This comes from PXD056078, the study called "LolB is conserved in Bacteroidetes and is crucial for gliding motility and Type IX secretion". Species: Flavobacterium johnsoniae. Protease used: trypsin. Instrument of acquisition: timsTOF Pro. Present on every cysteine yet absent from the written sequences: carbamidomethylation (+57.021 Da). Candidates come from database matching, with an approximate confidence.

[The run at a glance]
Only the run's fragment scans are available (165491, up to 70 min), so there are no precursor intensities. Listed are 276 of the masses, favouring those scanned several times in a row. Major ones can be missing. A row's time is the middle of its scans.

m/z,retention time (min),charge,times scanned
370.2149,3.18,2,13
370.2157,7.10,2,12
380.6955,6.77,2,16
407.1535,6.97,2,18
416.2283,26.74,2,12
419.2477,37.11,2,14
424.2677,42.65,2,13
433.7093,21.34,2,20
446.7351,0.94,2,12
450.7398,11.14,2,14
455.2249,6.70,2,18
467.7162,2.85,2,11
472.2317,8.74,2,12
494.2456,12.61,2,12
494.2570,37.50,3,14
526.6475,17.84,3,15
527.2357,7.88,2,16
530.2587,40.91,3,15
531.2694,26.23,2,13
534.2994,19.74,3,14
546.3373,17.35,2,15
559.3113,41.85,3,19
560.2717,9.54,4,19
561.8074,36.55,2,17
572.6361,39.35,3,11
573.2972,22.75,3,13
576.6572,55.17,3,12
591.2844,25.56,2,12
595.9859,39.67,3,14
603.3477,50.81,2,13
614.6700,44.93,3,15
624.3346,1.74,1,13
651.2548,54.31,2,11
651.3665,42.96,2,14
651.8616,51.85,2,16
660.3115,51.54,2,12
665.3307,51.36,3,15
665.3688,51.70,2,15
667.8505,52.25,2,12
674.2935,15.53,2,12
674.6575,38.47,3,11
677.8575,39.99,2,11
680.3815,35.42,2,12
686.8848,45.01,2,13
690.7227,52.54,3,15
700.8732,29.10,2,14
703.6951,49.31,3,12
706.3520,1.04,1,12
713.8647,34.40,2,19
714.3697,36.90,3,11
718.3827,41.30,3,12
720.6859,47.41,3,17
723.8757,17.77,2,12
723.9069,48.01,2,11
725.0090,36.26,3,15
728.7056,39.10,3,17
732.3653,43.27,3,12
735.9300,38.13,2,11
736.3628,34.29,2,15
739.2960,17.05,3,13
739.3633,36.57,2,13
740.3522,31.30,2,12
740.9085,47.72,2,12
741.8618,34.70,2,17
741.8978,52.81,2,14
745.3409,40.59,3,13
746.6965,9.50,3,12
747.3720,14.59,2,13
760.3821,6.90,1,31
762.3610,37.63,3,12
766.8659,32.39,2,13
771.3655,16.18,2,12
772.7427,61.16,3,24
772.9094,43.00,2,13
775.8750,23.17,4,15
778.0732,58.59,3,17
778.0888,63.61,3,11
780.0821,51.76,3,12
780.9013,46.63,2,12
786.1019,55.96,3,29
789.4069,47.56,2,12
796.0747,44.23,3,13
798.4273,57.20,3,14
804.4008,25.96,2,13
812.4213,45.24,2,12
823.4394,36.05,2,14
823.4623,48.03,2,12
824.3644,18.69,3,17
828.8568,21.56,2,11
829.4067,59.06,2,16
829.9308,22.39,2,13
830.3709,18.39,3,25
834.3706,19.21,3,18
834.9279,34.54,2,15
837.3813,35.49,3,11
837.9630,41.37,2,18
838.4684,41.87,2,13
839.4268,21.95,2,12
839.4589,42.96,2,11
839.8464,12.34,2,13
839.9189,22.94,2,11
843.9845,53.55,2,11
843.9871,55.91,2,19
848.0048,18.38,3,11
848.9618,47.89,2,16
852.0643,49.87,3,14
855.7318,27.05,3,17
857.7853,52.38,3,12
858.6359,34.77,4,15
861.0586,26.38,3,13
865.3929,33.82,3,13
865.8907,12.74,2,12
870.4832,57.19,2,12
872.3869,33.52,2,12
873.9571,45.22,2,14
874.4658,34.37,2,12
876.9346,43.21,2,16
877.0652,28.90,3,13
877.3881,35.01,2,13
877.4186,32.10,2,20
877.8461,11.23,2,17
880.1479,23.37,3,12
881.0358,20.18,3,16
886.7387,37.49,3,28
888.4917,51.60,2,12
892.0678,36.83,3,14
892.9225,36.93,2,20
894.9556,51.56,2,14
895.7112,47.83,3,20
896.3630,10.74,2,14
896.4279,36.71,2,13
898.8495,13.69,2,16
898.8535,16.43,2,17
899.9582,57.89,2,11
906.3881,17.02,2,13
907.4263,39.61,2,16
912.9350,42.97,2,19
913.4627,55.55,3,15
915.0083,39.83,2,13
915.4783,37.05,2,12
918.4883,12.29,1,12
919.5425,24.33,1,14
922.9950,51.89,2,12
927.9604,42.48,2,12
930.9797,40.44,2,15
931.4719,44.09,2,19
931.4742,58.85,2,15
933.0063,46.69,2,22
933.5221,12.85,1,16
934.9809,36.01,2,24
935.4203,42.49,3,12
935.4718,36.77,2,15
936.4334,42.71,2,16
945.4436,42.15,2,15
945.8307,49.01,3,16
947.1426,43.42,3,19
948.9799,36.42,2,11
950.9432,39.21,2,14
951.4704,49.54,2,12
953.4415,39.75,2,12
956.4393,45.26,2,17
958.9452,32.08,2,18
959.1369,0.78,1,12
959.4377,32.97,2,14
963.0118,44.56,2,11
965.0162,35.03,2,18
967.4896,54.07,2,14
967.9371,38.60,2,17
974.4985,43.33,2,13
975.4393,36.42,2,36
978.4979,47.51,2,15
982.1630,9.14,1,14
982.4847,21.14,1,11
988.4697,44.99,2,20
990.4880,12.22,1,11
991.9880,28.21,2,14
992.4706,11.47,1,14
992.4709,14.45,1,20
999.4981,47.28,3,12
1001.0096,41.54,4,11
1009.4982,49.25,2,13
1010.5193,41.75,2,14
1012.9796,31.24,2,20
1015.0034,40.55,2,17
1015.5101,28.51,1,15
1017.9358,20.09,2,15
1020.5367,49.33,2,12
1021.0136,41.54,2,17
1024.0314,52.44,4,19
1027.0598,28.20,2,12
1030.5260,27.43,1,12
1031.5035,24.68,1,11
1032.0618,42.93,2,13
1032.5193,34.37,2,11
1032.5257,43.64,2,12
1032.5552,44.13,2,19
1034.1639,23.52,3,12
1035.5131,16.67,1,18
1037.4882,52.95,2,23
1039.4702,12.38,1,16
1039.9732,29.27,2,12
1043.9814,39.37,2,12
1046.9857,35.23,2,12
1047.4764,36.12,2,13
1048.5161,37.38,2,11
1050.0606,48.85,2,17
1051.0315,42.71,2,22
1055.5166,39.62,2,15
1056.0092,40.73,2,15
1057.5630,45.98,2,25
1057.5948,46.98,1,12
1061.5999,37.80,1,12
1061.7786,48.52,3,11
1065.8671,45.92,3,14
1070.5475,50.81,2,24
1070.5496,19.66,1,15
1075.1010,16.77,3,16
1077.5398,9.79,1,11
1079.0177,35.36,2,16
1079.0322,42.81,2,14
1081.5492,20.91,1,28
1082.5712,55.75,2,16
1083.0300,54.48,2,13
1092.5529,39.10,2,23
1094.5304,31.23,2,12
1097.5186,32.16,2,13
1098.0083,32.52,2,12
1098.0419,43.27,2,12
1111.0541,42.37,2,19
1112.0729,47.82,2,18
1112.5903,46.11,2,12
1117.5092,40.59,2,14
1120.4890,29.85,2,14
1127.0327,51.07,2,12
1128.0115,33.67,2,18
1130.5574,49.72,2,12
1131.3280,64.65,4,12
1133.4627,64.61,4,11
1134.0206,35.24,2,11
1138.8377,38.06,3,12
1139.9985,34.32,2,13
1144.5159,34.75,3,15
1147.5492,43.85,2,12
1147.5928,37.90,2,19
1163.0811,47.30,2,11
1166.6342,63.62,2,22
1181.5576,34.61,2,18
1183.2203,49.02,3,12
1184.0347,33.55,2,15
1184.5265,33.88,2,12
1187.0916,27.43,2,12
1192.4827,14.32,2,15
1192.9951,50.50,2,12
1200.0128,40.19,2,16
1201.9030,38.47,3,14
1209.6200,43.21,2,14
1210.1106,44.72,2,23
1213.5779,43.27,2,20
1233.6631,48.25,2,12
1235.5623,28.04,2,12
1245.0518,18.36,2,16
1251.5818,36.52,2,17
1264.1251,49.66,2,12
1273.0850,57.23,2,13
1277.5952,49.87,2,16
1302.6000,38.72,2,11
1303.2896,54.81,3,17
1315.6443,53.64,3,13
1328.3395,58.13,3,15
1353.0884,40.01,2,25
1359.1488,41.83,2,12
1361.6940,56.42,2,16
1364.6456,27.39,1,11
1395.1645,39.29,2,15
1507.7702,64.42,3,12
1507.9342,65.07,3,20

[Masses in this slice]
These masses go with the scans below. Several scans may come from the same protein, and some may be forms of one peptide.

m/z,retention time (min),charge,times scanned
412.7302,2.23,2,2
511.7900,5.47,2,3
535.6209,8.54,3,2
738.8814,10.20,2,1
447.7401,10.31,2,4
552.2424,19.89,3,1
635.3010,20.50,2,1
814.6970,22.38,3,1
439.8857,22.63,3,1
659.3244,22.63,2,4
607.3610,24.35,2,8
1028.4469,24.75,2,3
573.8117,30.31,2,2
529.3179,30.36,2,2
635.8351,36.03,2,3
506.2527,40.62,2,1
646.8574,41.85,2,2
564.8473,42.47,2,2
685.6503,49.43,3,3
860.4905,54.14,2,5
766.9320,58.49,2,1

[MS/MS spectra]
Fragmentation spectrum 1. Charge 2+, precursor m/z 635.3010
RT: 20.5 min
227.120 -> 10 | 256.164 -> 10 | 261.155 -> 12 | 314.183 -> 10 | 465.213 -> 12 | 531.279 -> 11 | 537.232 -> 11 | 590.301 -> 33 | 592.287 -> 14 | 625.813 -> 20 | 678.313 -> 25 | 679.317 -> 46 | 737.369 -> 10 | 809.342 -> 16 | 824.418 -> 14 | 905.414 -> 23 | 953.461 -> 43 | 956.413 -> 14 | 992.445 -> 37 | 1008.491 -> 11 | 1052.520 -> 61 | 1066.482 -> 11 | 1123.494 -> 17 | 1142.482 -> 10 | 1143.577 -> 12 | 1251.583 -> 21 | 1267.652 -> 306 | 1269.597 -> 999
Sequences that fit: {"KGQFMSPESMK": "probable"}
Protein: 3-deoxy-8-phosphooctulonate synthase (SAMN05444388_10462, A0A1M5M6D2)
Marked peaks: precursor (1269.597); b6 (679.317); b9 (992.445); y6 (678.313); b8 (905.414); b10 (1123.494); y7 (809.342); b5 (592.287); y8 (956.413); y9-H2O (1066.482); b3 (314.183)

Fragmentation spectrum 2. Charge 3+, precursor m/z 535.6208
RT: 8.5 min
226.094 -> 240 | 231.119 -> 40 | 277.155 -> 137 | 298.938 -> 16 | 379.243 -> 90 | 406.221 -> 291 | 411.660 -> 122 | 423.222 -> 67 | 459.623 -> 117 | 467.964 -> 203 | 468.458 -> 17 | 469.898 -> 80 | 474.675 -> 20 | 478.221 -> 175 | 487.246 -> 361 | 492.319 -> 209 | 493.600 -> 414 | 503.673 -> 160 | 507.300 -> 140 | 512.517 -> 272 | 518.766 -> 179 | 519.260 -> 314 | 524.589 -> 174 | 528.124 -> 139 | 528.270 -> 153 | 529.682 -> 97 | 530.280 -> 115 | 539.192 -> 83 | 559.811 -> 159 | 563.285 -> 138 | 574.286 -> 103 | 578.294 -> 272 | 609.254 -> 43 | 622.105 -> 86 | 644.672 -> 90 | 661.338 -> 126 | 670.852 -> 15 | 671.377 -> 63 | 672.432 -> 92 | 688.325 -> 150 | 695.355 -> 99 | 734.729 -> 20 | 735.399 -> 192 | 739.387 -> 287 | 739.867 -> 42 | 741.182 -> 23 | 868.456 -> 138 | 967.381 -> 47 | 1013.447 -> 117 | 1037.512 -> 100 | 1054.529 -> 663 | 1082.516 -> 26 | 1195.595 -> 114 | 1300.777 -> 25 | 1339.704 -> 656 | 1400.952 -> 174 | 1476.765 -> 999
Sequences that fit: {"KHLATPAERNPNEK": "probable"}
Protein: NusB antitermination factor (SAMN05444388_10659, A0A1M5PV24)
Marked peaks: y13 (1476.765); y9 (1054.529); y12 (1339.704); y4 (487.246); y9-NH3++ (519.260); y6-H2O (739.387); y10++ (578.294); y9-H2O++ (518.766); b10++ (559.811); y9-NH3 (1037.512); b3 (379.243)

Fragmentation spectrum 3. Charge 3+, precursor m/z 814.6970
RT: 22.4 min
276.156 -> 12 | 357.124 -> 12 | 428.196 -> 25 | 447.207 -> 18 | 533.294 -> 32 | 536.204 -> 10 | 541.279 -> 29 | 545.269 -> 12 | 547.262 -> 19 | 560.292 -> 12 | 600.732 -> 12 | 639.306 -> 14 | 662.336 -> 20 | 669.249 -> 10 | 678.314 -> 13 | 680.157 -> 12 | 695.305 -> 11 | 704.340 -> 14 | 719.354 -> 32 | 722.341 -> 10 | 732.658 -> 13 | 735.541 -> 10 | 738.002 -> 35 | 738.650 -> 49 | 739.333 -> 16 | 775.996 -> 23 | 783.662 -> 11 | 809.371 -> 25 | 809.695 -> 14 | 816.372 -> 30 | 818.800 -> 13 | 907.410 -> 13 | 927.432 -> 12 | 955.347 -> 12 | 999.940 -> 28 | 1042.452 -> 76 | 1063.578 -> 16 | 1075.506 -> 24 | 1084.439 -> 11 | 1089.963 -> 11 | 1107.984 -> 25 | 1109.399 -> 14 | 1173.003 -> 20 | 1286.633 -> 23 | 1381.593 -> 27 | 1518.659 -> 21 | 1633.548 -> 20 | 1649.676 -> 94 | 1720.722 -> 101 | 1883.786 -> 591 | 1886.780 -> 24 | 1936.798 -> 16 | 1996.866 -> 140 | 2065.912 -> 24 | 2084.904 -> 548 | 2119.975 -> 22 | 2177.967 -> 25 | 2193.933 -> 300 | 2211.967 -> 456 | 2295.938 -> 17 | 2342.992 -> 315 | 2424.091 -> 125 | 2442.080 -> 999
Sequences that fit: {"VMQSIYAMHQSGSDNMEKEEK": "confident"}
Protein: NusB antitermination factor (SAMN05444388_10659, A0A1M5PV24)
Marked peaks: precursor (2442.080); y16 (1883.786); y19 (2211.967); y20 (2342.992); y19-H2O (2193.933); y17 (1996.866); y15 (1720.722); b15 (1649.676); y18++ (1042.452); y4 (533.294); b5-H2O (541.279); y12 (1381.593); b4-H2O (428.196); y18-H2O (2065.912); y13 (1518.659); y5 (662.336); b20 (2295.938); b6-H2O (704.340); y7 (907.410); y2 (276.156); y18+++ (695.305); b6 (722.341)

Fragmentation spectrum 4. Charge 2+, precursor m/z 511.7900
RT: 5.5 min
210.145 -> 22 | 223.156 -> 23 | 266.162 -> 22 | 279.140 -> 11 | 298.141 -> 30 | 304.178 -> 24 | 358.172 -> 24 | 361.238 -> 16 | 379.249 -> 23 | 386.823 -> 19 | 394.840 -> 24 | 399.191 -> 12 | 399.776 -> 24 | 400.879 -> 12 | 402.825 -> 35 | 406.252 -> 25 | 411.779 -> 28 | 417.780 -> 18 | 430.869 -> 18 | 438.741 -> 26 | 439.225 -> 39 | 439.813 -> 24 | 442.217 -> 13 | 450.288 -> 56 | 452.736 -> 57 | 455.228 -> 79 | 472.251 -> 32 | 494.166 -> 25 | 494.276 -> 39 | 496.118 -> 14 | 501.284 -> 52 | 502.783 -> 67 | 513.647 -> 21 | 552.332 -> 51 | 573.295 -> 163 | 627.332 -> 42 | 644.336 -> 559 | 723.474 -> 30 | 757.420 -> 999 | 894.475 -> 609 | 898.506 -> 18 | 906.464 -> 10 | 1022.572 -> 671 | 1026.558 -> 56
Compared with scan 2, this peptide measures about 582.28 Da lighter. Shared peaks include scan 2's b3. Moved by the same mass: that scan's y9 to 472.251 (y4 here), y12 to 757.420 (y7 here), y13 to 894.475 (y8 here).
Sequences that fit: {"KHLATPAER": "confident"}
Protein: NusB antitermination factor (SAMN05444388_10659, A0A1M5PV24)
Marked peaks: y7 (757.420); precursor (1022.572); y8 (894.475); y6 (644.336); y5 (573.295); y4-NH3 (455.228); precursor-H2O++ (502.783); b4 (450.288); y8-NH3++ (439.225); y4 (472.251); internal PAE (298.141); y8-H2O++ (438.741); y3-NH3 (358.172); b3 (379.249); b2 (266.162); b3-H2O (361.238)

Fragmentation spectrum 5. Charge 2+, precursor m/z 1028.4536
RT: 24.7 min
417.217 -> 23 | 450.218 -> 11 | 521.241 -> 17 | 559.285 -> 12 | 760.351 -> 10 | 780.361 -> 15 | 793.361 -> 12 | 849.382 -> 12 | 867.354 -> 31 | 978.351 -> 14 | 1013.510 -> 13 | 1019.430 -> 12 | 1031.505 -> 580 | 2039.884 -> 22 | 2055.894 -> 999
Sequences that fit: {"VMQSIYAMHQSGSDNMEK": "possible"}
Protein: NusB antitermination factor (SAMN05444388_10659, A0A1M5PV24), if the peptide is right
Marked peaks: precursor (2055.894); y8 (867.354); y4 (521.241); y15++ (849.382); b5 (559.285); precursor-H2O++ (1019.430)

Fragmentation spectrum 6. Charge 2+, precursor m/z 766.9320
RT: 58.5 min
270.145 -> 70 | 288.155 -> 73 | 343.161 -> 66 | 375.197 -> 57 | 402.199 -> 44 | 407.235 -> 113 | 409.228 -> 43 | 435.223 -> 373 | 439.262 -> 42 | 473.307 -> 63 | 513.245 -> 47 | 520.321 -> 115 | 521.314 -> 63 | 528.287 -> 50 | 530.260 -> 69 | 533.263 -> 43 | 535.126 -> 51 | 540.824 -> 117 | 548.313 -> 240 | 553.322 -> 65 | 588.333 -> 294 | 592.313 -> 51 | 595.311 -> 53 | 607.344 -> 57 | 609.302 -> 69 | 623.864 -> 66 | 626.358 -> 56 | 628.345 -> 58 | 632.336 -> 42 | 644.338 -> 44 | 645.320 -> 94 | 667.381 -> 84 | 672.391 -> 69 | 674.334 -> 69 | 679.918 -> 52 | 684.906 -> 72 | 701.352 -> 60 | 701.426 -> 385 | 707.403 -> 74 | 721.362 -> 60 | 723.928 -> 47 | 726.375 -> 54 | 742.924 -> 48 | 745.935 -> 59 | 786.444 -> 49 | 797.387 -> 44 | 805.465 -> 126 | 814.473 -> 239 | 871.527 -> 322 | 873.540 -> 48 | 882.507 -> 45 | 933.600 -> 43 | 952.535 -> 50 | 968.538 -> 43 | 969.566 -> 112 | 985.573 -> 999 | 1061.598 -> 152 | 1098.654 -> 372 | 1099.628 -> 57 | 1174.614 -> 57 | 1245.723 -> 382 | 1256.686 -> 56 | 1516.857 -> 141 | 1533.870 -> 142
Sequences that fit: {"SSIFINGILDNLVK": "probable"}
Protein: NusB antitermination factor (SAMN05444388_10659, A0A1M5PV24)
Marked peaks: y9 (985.573); y6 (701.426); y11 (1245.723); b4 (435.223); y10 (1098.654); y8 (871.527); y5 (588.333); b5 (548.313); y10-H2O++ (540.824); b6-NH3 (645.320); b3 (288.155); b3-H2O (270.145); internal LDN (343.161); y4 (473.307); b7-H2O (701.352); b11 (1174.614); y12++ (679.918); b6-H2O (644.338); y9-NH3 (968.538)

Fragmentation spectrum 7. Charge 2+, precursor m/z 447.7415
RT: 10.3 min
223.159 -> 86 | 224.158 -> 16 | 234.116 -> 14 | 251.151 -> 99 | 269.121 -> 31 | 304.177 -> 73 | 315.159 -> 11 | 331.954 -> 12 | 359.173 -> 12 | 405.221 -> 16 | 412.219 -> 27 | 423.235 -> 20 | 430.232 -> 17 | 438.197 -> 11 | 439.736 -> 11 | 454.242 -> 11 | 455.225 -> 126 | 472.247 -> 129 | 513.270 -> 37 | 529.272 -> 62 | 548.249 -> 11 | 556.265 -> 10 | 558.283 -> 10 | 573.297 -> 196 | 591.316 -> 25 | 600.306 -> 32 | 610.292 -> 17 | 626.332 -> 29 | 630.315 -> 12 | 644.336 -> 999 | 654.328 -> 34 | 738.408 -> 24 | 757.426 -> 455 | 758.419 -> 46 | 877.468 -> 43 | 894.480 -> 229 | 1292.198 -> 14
Relative to scan 4, the neutral mass is about 128.10 Da lighter. The peaks in common include scan 4's y4, y5, y6 and y7. Moved by the same mass: that scan's b3 to 251.151 (b2 here).
Sequences that fit: {"HLATPAER": "confident"}
Protein: NusB antitermination factor (SAMN05444388_10659, A0A1M5PV24)
Marked peaks: y6 (644.336); y7 (757.426); precursor (894.480); y5 (573.297); y4 (472.247); y4-NH3 (455.225); b2 (251.151); a2 (223.159); b3-H2O (304.177); y6-H2O (626.332); b6 (591.316); b4 (423.235); b4-H2O (405.221); y4-H2O (454.242); y5-NH3 (556.265)

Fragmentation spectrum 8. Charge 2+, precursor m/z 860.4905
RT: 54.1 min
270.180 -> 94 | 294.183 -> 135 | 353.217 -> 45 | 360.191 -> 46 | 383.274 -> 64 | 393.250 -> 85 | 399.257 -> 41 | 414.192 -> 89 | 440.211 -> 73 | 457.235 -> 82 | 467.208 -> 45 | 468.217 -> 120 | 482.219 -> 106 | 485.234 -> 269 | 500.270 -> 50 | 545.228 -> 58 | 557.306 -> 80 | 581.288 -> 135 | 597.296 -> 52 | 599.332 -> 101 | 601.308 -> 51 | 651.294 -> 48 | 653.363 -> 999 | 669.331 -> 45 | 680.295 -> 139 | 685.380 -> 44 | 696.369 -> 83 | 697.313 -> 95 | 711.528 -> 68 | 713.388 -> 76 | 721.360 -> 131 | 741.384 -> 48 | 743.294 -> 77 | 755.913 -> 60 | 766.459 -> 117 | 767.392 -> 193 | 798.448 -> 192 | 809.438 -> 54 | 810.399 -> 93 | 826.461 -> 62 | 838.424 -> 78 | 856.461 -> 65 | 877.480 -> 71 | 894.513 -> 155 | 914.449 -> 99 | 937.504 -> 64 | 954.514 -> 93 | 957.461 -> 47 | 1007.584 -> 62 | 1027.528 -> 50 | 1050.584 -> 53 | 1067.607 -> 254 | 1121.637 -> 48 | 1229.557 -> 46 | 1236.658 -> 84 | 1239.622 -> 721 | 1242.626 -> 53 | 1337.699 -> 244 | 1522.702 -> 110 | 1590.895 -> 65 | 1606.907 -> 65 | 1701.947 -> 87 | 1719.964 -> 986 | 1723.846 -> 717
Sequences that fit: {"LVGITDNLQIPYVFK": "confident"}
Protein: 3-deoxy-8-phosphooctulonate synthase (SAMN05444388_10462, A0A1M5M6D2)
Marked peaks: y5 (653.363); precursor (1719.964); b10 (1067.607); y11 (1337.699); y7 (894.513); y2 (294.183); y6 (766.459); b6 (599.332); b3 (270.180); b9 (954.514); y3 (393.250); y10 (1236.658); b7-NH3 (696.369); b7 (713.388); y7-NH3 (877.480); y14 (1606.907); b9-NH3 (937.504); y8 (1007.584); b8 (826.461); b8-NH3 (809.438); b10-NH3 (1050.584); y9 (1121.637); internal PYV (360.191)

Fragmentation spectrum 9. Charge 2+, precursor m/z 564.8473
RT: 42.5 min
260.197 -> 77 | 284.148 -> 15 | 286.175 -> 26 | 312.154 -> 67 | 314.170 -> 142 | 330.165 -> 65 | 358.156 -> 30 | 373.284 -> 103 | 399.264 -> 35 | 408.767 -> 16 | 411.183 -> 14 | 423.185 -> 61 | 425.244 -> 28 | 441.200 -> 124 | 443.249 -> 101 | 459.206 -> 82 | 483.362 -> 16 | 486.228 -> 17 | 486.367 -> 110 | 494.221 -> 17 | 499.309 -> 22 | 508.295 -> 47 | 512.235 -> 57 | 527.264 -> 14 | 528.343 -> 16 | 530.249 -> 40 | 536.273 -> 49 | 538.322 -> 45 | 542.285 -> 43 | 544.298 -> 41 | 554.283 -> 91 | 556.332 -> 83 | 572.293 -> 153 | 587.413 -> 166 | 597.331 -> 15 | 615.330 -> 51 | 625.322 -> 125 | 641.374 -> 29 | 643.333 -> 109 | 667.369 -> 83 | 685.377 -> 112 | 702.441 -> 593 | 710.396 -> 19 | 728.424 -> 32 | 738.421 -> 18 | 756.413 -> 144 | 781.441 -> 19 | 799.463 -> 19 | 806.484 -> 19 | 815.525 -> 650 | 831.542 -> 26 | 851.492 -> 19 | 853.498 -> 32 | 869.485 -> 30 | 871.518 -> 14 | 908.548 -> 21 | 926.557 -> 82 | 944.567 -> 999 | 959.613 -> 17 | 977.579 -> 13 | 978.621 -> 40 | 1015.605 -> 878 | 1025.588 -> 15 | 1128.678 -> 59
Sequences that fit: {"IAEIDTIILK": "confident"}
Protein: NusB antitermination factor (SAMN05444388_10659, A0A1M5PV24)
Marked peaks: y8 (944.567); y9 (1015.605); y7 (815.525); y6 (702.441); y5 (587.413); b7 (756.413); b3 (314.170); b6-H2O (625.322); y4 (486.367); b6 (643.333); y3 (373.284); internal IDTI (443.249); precursor-NH3++ (556.332); internal EIDT (459.206); y8-H2O (926.557); y2 (260.197); internal IDT-H2O (312.154); internal IDT (330.165); b5 (542.285); y7-H2O++ (399.264); a7 (728.424); b8 (869.485); a3 (286.175); y9-H2O++ (499.309); b8-H2O (851.492)

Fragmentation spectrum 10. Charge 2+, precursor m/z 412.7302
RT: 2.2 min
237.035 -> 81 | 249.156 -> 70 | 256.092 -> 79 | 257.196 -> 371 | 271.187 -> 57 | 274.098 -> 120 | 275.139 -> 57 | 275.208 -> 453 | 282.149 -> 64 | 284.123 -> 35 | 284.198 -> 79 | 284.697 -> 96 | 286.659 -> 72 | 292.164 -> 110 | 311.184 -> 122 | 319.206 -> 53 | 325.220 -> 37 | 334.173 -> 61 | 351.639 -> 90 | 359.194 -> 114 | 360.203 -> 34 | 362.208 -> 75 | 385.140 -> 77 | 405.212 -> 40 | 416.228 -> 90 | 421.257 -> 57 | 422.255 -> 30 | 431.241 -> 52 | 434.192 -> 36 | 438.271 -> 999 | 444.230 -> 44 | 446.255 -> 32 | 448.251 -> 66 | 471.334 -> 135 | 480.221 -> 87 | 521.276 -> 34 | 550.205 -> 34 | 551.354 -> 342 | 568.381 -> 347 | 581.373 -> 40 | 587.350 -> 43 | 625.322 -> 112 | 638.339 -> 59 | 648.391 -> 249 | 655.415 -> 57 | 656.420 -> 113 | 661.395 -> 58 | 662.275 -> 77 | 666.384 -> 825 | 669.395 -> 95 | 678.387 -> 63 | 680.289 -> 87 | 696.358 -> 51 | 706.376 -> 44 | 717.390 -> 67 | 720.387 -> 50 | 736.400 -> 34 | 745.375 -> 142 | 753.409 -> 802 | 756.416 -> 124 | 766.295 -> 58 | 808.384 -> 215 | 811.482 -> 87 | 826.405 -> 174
Sequences that fit: {"ASDIYKK": "possible", "ASDLYKK": "possible"}
Leucine and isoleucine cannot be told apart here.
Protein: NusB antitermination factor (SAMN05444388_10659, A0A1M5PV24)
Marked peaks (first sequence): y3 (438.271); y5 (666.384); y6 (753.409); y2 (275.208); y2-H2O (257.196); y4 (551.354); b3 (274.098); internal YK (292.164); b3-H2O (256.092); y6-NH3 (736.400)

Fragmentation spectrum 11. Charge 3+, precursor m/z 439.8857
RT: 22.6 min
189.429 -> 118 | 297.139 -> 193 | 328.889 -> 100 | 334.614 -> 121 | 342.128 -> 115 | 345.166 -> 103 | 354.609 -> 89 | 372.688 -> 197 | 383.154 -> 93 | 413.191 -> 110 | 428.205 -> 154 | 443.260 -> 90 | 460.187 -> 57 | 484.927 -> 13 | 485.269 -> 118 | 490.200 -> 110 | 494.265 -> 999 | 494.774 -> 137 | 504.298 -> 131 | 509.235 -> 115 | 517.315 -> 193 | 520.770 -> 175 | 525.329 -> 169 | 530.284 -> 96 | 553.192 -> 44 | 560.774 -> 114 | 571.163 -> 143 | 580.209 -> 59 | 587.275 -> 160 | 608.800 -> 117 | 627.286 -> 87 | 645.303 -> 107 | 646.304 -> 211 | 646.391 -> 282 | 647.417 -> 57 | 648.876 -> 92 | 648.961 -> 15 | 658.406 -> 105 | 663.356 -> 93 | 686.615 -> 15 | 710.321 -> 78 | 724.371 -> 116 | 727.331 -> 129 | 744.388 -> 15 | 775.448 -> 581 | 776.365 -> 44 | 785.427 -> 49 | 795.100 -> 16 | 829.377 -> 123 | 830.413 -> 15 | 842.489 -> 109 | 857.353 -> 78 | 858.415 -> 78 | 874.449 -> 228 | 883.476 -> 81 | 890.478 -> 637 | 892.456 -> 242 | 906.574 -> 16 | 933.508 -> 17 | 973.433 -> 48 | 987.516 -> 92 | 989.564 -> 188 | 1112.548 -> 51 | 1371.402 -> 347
Sequences that fit: {"TDNPDEFRVPK": "confident"}
Protein: NusB antitermination factor (SAMN05444388_10659, A0A1M5PV24)
Marked peaks: y8++ (494.265); y7 (890.478); y6 (775.448); y5 (646.391); y8-H2O++ (485.269); y10++ (608.800); internal PDE (342.128); y8 (987.516)

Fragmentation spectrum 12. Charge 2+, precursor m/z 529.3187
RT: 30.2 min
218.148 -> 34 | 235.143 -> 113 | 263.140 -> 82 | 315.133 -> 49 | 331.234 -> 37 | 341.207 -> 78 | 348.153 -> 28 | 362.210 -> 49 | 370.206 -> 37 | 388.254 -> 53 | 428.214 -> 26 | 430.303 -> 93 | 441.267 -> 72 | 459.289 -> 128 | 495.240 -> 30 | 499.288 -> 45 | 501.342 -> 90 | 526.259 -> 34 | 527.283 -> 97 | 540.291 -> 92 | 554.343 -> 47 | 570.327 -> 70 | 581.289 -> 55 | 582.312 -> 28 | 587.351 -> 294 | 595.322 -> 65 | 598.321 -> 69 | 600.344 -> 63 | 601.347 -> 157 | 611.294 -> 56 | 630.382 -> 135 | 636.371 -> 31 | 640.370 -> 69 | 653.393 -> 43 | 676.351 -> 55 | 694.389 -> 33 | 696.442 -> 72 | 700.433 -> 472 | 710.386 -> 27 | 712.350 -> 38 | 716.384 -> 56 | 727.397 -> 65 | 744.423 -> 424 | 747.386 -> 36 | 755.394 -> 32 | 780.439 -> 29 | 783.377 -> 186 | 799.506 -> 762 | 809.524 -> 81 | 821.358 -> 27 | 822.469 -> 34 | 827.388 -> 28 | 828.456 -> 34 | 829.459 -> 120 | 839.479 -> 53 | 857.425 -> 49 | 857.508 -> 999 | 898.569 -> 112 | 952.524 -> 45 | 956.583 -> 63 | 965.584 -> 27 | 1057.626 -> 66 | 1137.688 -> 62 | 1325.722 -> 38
Sequences that fit: {"TVLNEAVLAK": "confident"}
Protein: NusB antitermination factor (SAMN05444388_10659, A0A1M5PV24)
Marked peaks: y8 (857.508); y7 (744.423); y6 (630.382); y4 (430.303); y5 (501.342); precursor (1057.626); b7 (727.397); y9 (956.583); y3 (331.234); y2 (218.148); b8-H2O (822.469); internal LNEA (428.214)

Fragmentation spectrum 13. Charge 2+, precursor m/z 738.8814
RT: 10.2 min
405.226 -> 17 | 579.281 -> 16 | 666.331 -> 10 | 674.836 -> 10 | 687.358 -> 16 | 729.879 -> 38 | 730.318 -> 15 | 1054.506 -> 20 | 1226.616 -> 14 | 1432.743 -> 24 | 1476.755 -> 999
Sequences that fit: {"HLATPAERNPNEK": "possible"}
Protein: NusB antitermination factor (SAMN05444388_10659, A0A1M5PV24), if the peptide is right
Marked peaks: precursor (1476.755); precursor-H2O++ (729.879); b4-H2O (405.226); y11 (1226.616)

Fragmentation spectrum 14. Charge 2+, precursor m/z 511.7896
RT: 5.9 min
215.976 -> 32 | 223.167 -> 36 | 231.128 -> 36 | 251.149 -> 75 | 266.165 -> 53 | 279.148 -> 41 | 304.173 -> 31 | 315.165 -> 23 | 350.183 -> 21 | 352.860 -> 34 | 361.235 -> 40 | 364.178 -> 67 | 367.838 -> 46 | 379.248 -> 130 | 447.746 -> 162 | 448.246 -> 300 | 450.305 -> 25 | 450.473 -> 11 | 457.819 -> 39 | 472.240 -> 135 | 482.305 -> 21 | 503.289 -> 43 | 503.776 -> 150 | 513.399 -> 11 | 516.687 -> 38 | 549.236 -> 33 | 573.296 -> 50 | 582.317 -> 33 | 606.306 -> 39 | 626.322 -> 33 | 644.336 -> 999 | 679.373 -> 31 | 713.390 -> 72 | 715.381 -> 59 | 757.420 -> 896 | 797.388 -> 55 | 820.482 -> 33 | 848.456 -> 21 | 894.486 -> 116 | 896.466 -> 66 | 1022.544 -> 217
The same precursor as scan 4 and at about the same time. Shared peaks include that scan's b2, b3, y5, y6, y7 and y8.
Sequences that fit: {"KHLATPAER": "confident"}
Protein: NusB antitermination factor (SAMN05444388_10659, A0A1M5PV24)
Marked peaks: y6 (644.336); y7 (757.420); y8++ (447.746); b3 (379.248); y8 (894.486); internal HL (251.149); b2 (266.165); y5 (573.296); b3-H2O (361.235); y6-H2O (626.322); b8 (848.456)

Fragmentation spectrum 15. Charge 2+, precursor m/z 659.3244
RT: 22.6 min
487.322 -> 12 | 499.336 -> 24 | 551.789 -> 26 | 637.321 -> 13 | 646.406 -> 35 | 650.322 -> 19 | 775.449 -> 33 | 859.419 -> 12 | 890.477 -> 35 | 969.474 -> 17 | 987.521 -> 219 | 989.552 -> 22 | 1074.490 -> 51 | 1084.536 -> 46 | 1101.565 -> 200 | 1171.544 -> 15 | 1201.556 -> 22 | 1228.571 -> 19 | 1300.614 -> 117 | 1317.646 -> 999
Same neutral mass as scan 11, at another charge and at about the same time. Recurring here: scan 11's y5, y6, y7 and y8.
Sequences that fit: {"TDNPDEFRVPK": "confident"}
Protein: NusB antitermination factor (SAMN05444388_10659, A0A1M5PV24)
Marked peaks: precursor (1317.646); y8 (987.521); y9 (1101.565); b9 (1074.490); y5 (646.406); y7 (890.477); y6 (775.449); y4 (499.336); precursor-H2O++ (650.322); b10 (1171.544)

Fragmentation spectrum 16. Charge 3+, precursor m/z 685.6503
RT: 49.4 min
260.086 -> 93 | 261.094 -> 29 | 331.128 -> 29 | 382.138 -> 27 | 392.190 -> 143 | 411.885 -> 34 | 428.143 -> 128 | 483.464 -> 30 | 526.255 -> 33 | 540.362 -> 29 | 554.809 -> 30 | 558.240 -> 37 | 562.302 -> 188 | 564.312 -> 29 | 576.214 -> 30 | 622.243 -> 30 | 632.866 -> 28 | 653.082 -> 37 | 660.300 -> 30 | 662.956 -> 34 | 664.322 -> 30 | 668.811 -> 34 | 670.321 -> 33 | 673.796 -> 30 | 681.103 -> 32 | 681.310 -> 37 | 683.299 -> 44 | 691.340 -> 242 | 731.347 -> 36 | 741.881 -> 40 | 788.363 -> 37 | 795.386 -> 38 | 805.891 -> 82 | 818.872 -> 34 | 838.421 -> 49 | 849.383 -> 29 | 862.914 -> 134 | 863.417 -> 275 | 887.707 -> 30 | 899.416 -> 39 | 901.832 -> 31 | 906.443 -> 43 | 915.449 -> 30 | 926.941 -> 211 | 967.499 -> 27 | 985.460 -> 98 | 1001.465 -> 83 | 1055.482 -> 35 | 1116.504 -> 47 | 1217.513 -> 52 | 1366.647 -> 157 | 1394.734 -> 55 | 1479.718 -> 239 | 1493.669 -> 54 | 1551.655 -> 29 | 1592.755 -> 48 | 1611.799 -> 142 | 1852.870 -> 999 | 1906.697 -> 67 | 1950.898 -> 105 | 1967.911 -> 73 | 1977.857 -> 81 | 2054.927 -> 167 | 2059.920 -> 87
Sequences that fit: {"SDGANMLHLDYFEGLMNK": "confident"}
Protein: 3-deoxy-8-phosphooctulonate synthase (SAMN05444388_10462, A0A1M5M6D2)
Marked peaks: y16 (1852.870); y14++ isotope (863.417); y6 (691.340); y12 (1479.718); y16++ (926.941); y5 (562.302); precursor (2054.927); y11 (1366.647); y3 (392.190); y14++ (862.914); b5-NH3 (428.143); y17-NH3 (1950.898); b3 (260.086); y8 (1001.465); y13++ (805.891); y17 (1967.911); b11 (1217.513); y7 (838.421); y13-H2O (1592.755); y9 (1116.504); b12-H2O++ (673.796); b6 (576.214); b4 (331.128)

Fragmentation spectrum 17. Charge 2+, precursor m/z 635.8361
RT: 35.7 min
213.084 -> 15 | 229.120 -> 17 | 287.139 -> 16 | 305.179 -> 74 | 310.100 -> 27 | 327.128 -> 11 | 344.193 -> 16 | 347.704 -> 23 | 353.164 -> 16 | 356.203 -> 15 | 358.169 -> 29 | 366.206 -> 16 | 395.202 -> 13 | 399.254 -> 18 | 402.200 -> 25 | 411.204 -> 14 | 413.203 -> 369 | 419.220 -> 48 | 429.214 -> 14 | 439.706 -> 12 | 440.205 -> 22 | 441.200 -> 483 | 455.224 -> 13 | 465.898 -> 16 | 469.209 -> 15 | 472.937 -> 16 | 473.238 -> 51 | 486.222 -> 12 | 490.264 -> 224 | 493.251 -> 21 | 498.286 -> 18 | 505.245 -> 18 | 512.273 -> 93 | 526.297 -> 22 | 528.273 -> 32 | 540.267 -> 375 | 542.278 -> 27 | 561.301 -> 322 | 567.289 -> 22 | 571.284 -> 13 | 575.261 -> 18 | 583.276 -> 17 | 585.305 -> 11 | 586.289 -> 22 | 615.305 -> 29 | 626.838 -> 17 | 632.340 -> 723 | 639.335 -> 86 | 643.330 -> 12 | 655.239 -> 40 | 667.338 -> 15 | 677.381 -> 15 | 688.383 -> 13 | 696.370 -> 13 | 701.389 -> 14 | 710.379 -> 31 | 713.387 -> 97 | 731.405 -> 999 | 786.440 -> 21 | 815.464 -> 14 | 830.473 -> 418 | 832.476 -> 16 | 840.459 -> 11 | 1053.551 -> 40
Sequences that fit: {"(pyro)-QTDLVVAAANTGK": "confident"}
Protein: 3-deoxy-8-phosphooctulonate synthase (SAMN05444388_10462, A0A1M5M6D2)
Marked peaks: y8 (731.405); y7 (632.340); b4 (441.200); y9 (830.473); b5 (540.267); a4 (413.203); y6 (561.301); y5 (490.264); y8-H2O (713.387); a5 (512.273); b6 (639.335); y3 (305.179); y5-NH3 (473.238); y4 (419.220); b7 (710.379); y7-NH3 (615.305); b3-H2O (310.100); y4-NH3 (402.200); internal DL (229.120); precursor-H2O++ (626.838); y8++ (366.206); b2 (213.084)

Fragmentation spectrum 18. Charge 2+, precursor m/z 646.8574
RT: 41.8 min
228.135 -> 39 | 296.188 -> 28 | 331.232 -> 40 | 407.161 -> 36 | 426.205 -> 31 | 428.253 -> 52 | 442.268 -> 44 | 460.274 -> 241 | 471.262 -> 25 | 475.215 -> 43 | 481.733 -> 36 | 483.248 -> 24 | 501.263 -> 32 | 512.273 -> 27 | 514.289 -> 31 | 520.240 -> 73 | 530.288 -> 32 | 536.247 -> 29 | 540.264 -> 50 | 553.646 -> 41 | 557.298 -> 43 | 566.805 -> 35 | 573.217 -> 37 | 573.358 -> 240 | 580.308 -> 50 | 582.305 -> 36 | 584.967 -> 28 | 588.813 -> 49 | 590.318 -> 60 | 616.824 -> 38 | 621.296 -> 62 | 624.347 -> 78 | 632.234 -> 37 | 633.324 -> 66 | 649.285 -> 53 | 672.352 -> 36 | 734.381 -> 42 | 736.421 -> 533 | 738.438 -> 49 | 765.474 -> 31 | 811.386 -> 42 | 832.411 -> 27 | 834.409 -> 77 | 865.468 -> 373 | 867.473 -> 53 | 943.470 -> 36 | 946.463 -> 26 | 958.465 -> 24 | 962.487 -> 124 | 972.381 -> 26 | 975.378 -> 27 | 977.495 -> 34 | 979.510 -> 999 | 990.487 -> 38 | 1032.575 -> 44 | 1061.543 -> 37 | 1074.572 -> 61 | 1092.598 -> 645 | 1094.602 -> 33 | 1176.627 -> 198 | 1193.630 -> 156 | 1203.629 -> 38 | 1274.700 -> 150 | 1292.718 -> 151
Sequences that fit: {"VTLNEYLEIAK": "confident"}
Protein: NusB antitermination factor (SAMN05444388_10659, A0A1M5PV24)
Marked peaks: y8 (979.510); y9 (1092.598); y6 (736.421); y7 (865.468); y4 (460.274); y5 (573.358); y10-NH3 (1176.627); y10 (1193.630); precursor (1292.718); b8 (962.487); internal LNEY (520.240); y9-H2O (1074.572); b4 (428.253); b5-NH3 (540.264); y10-NH3++ (588.813); y4-H2O (442.268); b5 (557.298); y3 (331.232); internal LN (228.135)

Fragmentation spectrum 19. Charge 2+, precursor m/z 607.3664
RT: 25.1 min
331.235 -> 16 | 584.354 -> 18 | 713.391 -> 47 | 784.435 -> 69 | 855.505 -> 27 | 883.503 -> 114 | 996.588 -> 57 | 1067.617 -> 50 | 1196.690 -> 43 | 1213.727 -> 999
Sequences that fit: {"RTVLNEAVLAK": "confident"}
Protein: NusB antitermination factor (SAMN05444388_10659, A0A1M5PV24)
Marked peaks: precursor (1213.727); b8 (883.503); b7 (784.435); b9 (996.588); b10 (1067.617); b6 (713.391); a8 (855.505); b5 (584.354); y3 (331.235)

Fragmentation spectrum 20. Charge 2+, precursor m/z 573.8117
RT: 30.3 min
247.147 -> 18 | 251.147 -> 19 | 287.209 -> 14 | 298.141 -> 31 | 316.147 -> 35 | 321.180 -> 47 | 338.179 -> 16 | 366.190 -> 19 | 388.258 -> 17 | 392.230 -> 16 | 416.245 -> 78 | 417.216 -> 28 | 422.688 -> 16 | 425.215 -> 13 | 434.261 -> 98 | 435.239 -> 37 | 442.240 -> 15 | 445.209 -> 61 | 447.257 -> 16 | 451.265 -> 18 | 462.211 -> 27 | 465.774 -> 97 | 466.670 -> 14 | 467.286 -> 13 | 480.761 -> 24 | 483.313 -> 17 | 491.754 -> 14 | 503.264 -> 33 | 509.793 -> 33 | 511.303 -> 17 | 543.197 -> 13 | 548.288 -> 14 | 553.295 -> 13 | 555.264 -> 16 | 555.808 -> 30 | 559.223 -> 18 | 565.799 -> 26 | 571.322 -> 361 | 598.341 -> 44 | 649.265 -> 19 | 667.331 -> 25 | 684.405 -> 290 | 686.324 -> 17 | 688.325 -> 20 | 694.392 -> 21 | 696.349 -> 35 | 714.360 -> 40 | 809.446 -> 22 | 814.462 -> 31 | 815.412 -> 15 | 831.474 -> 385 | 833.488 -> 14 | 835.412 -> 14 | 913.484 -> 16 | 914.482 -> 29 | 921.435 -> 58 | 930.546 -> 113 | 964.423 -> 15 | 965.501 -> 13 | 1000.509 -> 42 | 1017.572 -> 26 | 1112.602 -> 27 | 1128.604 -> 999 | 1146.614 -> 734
Sequences that fit: {"ESVFLHLSSK": "confident"}
Protein: NusB antitermination factor (SAMN05444388_10659, A0A1M5PV24)
Marked peaks: precursor (1146.614); y7 (831.474); y5 (571.322); y6 (684.405); y8 (930.546); y4 (434.261); y8++ (465.774); y7++ (416.245); b4-H2O (445.209); y3 (321.180); b9 (1000.509); b3 (316.147); b3-H2O (298.141); y9 (1017.572); internal LHLS (451.265); internal FLHL (511.303); b8 (913.484); b9-H2O++ (491.754); internal HLSS (425.215)

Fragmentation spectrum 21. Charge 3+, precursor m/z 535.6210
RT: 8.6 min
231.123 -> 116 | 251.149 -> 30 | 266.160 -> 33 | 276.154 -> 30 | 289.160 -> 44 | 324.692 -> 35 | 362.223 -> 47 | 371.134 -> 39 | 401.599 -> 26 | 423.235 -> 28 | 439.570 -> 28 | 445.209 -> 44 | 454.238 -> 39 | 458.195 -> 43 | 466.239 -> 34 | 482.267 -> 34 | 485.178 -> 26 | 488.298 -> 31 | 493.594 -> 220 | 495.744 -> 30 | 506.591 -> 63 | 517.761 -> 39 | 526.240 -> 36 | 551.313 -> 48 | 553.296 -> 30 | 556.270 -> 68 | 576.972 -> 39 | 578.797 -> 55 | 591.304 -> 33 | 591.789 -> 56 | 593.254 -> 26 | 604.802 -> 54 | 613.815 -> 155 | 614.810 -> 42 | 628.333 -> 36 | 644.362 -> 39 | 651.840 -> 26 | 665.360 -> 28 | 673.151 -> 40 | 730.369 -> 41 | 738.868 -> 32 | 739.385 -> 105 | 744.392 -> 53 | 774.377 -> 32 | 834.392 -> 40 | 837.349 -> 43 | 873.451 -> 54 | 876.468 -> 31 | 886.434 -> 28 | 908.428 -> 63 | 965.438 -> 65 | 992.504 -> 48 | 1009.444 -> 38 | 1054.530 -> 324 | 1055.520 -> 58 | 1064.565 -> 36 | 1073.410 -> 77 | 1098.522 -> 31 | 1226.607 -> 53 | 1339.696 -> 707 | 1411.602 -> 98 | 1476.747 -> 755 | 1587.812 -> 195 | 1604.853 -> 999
The same precursor as scan 2 and at about the same time. The peaks in common include scan 2's y9, y12 and y13.
Sequences that fit: {"KHLATPAERNPNEK": "confident"}
Protein: NusB antitermination factor (SAMN05444388_10659, A0A1M5PV24)
Marked peaks: precursor (1604.853); y13 (1476.747); y12 (1339.696); y9 (1054.530); y11++ (613.815); y6-H2O (739.385); y11-H2O++ (604.802); y11 (1226.607); b3-NH3 (362.223); y13-NH3++ (730.369); internal PAER (454.238); b6++ (324.692); b2 (266.160); y13++ (738.868); y2 (276.154); internal HL (251.149); internal HLAT (423.235); b12++ (665.360); y7 (886.434)

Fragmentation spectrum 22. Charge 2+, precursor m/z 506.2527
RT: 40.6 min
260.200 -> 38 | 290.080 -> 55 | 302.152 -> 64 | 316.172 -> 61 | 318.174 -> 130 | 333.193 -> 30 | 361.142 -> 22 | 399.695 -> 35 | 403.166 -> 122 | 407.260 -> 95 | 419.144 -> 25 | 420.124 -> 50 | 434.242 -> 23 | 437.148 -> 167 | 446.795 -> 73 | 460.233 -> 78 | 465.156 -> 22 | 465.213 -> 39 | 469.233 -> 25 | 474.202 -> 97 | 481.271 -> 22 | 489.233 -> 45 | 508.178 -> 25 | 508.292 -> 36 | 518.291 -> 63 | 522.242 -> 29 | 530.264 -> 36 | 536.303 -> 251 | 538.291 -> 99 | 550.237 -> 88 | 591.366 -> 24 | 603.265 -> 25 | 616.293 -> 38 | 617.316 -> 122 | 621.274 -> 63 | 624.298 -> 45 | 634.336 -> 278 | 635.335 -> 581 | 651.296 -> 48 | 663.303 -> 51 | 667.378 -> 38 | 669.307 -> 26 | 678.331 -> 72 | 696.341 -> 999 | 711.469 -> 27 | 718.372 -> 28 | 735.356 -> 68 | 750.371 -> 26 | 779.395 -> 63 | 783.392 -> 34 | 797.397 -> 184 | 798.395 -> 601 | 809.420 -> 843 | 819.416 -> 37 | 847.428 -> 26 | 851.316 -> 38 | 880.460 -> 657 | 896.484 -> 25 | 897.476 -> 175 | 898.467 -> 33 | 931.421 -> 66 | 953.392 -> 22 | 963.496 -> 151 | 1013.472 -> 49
Sequences that fit: {"MAICEFLK": "confident"}
Protein: NusB antitermination factor (SAMN05444388_10659, A0A1M5PV24)
Marked peaks: y5 (696.341); y6 (809.420); y7 (880.460); y4 (536.303); internal CEF (437.148); internal ICE (403.166); internal AICE (474.202); y3 (407.260); internal ICEF (550.237); y5-H2O (678.331); y4-H2O (518.291); b3 (316.172); internal CE (290.080); y2 (260.200)

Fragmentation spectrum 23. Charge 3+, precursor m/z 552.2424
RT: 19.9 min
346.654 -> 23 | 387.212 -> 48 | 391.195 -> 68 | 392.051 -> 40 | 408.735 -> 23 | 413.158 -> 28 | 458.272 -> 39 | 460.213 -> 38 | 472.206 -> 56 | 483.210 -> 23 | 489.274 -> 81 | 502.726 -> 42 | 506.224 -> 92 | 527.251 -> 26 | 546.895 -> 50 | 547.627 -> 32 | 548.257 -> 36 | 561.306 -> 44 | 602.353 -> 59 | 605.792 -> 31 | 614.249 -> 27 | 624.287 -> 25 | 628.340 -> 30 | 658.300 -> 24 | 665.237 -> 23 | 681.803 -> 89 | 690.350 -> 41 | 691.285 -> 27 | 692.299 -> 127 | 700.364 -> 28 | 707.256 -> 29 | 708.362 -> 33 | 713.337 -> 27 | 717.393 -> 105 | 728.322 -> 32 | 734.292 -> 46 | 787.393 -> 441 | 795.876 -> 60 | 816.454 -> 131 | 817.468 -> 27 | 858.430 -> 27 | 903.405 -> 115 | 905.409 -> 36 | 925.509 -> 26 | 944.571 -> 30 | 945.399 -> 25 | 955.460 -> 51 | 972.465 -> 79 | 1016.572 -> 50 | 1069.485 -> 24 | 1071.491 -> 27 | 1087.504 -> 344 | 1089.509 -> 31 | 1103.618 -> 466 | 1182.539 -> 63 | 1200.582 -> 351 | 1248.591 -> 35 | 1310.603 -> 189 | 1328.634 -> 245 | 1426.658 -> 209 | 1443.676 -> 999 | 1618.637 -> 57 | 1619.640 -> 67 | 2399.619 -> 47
Sequences that fit: {"EYDDKTPNWDSER": "probable"}
Protein: NusB antitermination factor (SAMN05444388_10659, A0A1M5PV24)
Marked peaks: y5 (692.299); y7 (903.405); y4 (506.224); y11++ (681.803); y3 (391.195); b6-H2O (734.292); y8++ (502.726); b8-H2O (945.399); y10++ (624.287); y5++ (346.654)

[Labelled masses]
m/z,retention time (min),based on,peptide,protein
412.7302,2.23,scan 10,ASDIYKK (I or L uncertain),NusB antitermination factor (A0A1M5PV24)
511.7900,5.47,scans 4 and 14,KHLATPAER,NusB antitermination factor (A0A1M5PV24)
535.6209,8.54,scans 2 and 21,KHLATPAERNPNEK,NusB antitermination factor (A0A1M5PV24)
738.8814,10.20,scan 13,HLATPAERNPNEK (uncertain),"NusB antitermination factor (A0A1M5PV24), if the peptide is right"
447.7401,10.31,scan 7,HLATPAER,NusB antitermination factor (A0A1M5PV24)
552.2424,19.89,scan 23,EYDDKTPNWDSER,NusB antitermination factor (A0A1M5PV24)
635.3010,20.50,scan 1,KGQFMSPESMK,3-deoxy-8-phosphooctulonate synthase (A0A1M5M6D2)
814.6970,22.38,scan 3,VMQSIYAMHQSGSDNMEKEEK,NusB antitermination factor (A0A1M5PV24)
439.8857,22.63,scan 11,TDNPDEFRVPK,NusB antitermination factor (A0A1M5PV24)
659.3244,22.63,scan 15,TDNPDEFRVPK,NusB antitermination factor (A0A1M5PV24)
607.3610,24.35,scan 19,RTVLNEAVLAK,NusB antitermination factor (A0A1M5PV24)
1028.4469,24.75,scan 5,VMQSIYAMHQSGSDNMEK (uncertain),"NusB antitermination factor (A0A1M5PV24), if the peptide is right"
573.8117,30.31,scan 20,ESVFLHLSSK,NusB antitermination factor (A0A1M5PV24)
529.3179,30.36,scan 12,TVLNEAVLAK,NusB antitermination factor (A0A1M5PV24)
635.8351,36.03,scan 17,(pyro)-QTDLVVAAANTGK,3-deoxy-8-phosphooctulonate synthase (A0A1M5M6D2)
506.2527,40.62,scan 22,MAICEFLK,NusB antitermination factor (A0A1M5PV24)
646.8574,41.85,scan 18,VTLNEYLEIAK,NusB antitermination factor (A0A1M5PV24)
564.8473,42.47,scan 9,IAEIDTIILK,NusB antitermination factor (A0A1M5PV24)
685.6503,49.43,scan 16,SDGANMLHLDYFEGLMNK,3-deoxy-8-phosphooctulonate synthase (A0A1M5M6D2)
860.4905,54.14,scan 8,LVGITDNLQIPYVFK,3-deoxy-8-phosphooctulonate synthase (A0A1M5M6D2)
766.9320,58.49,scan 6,SSIFINGILDNLVK,NusB antitermination factor (A0A1M5PV24)

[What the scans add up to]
- Scans 1, 8, 16 and 17: 4 peptides of 3-deoxy-8-phosphooctulonate synthase (SAMN05444388_10462, A0A1M5M6D2). These scans cover residues 50-64, 130-142, 148-158 and 255-272 of its 283 residues.
- Scans 2, 3, 4, 6, 7, 9, 10, 11, 12, 14, 15, 18, 19, 20, 21, 22 and 23: 14 peptides of NusB antitermination factor (SAMN05444388_10659, A0A1M5PV24). These scans cover residues 11-31, 58-81, 125-131, 192-202, 219-260, 268-278 and 285-298 of its 314 residues. Scans 5 and 13 may belong here too.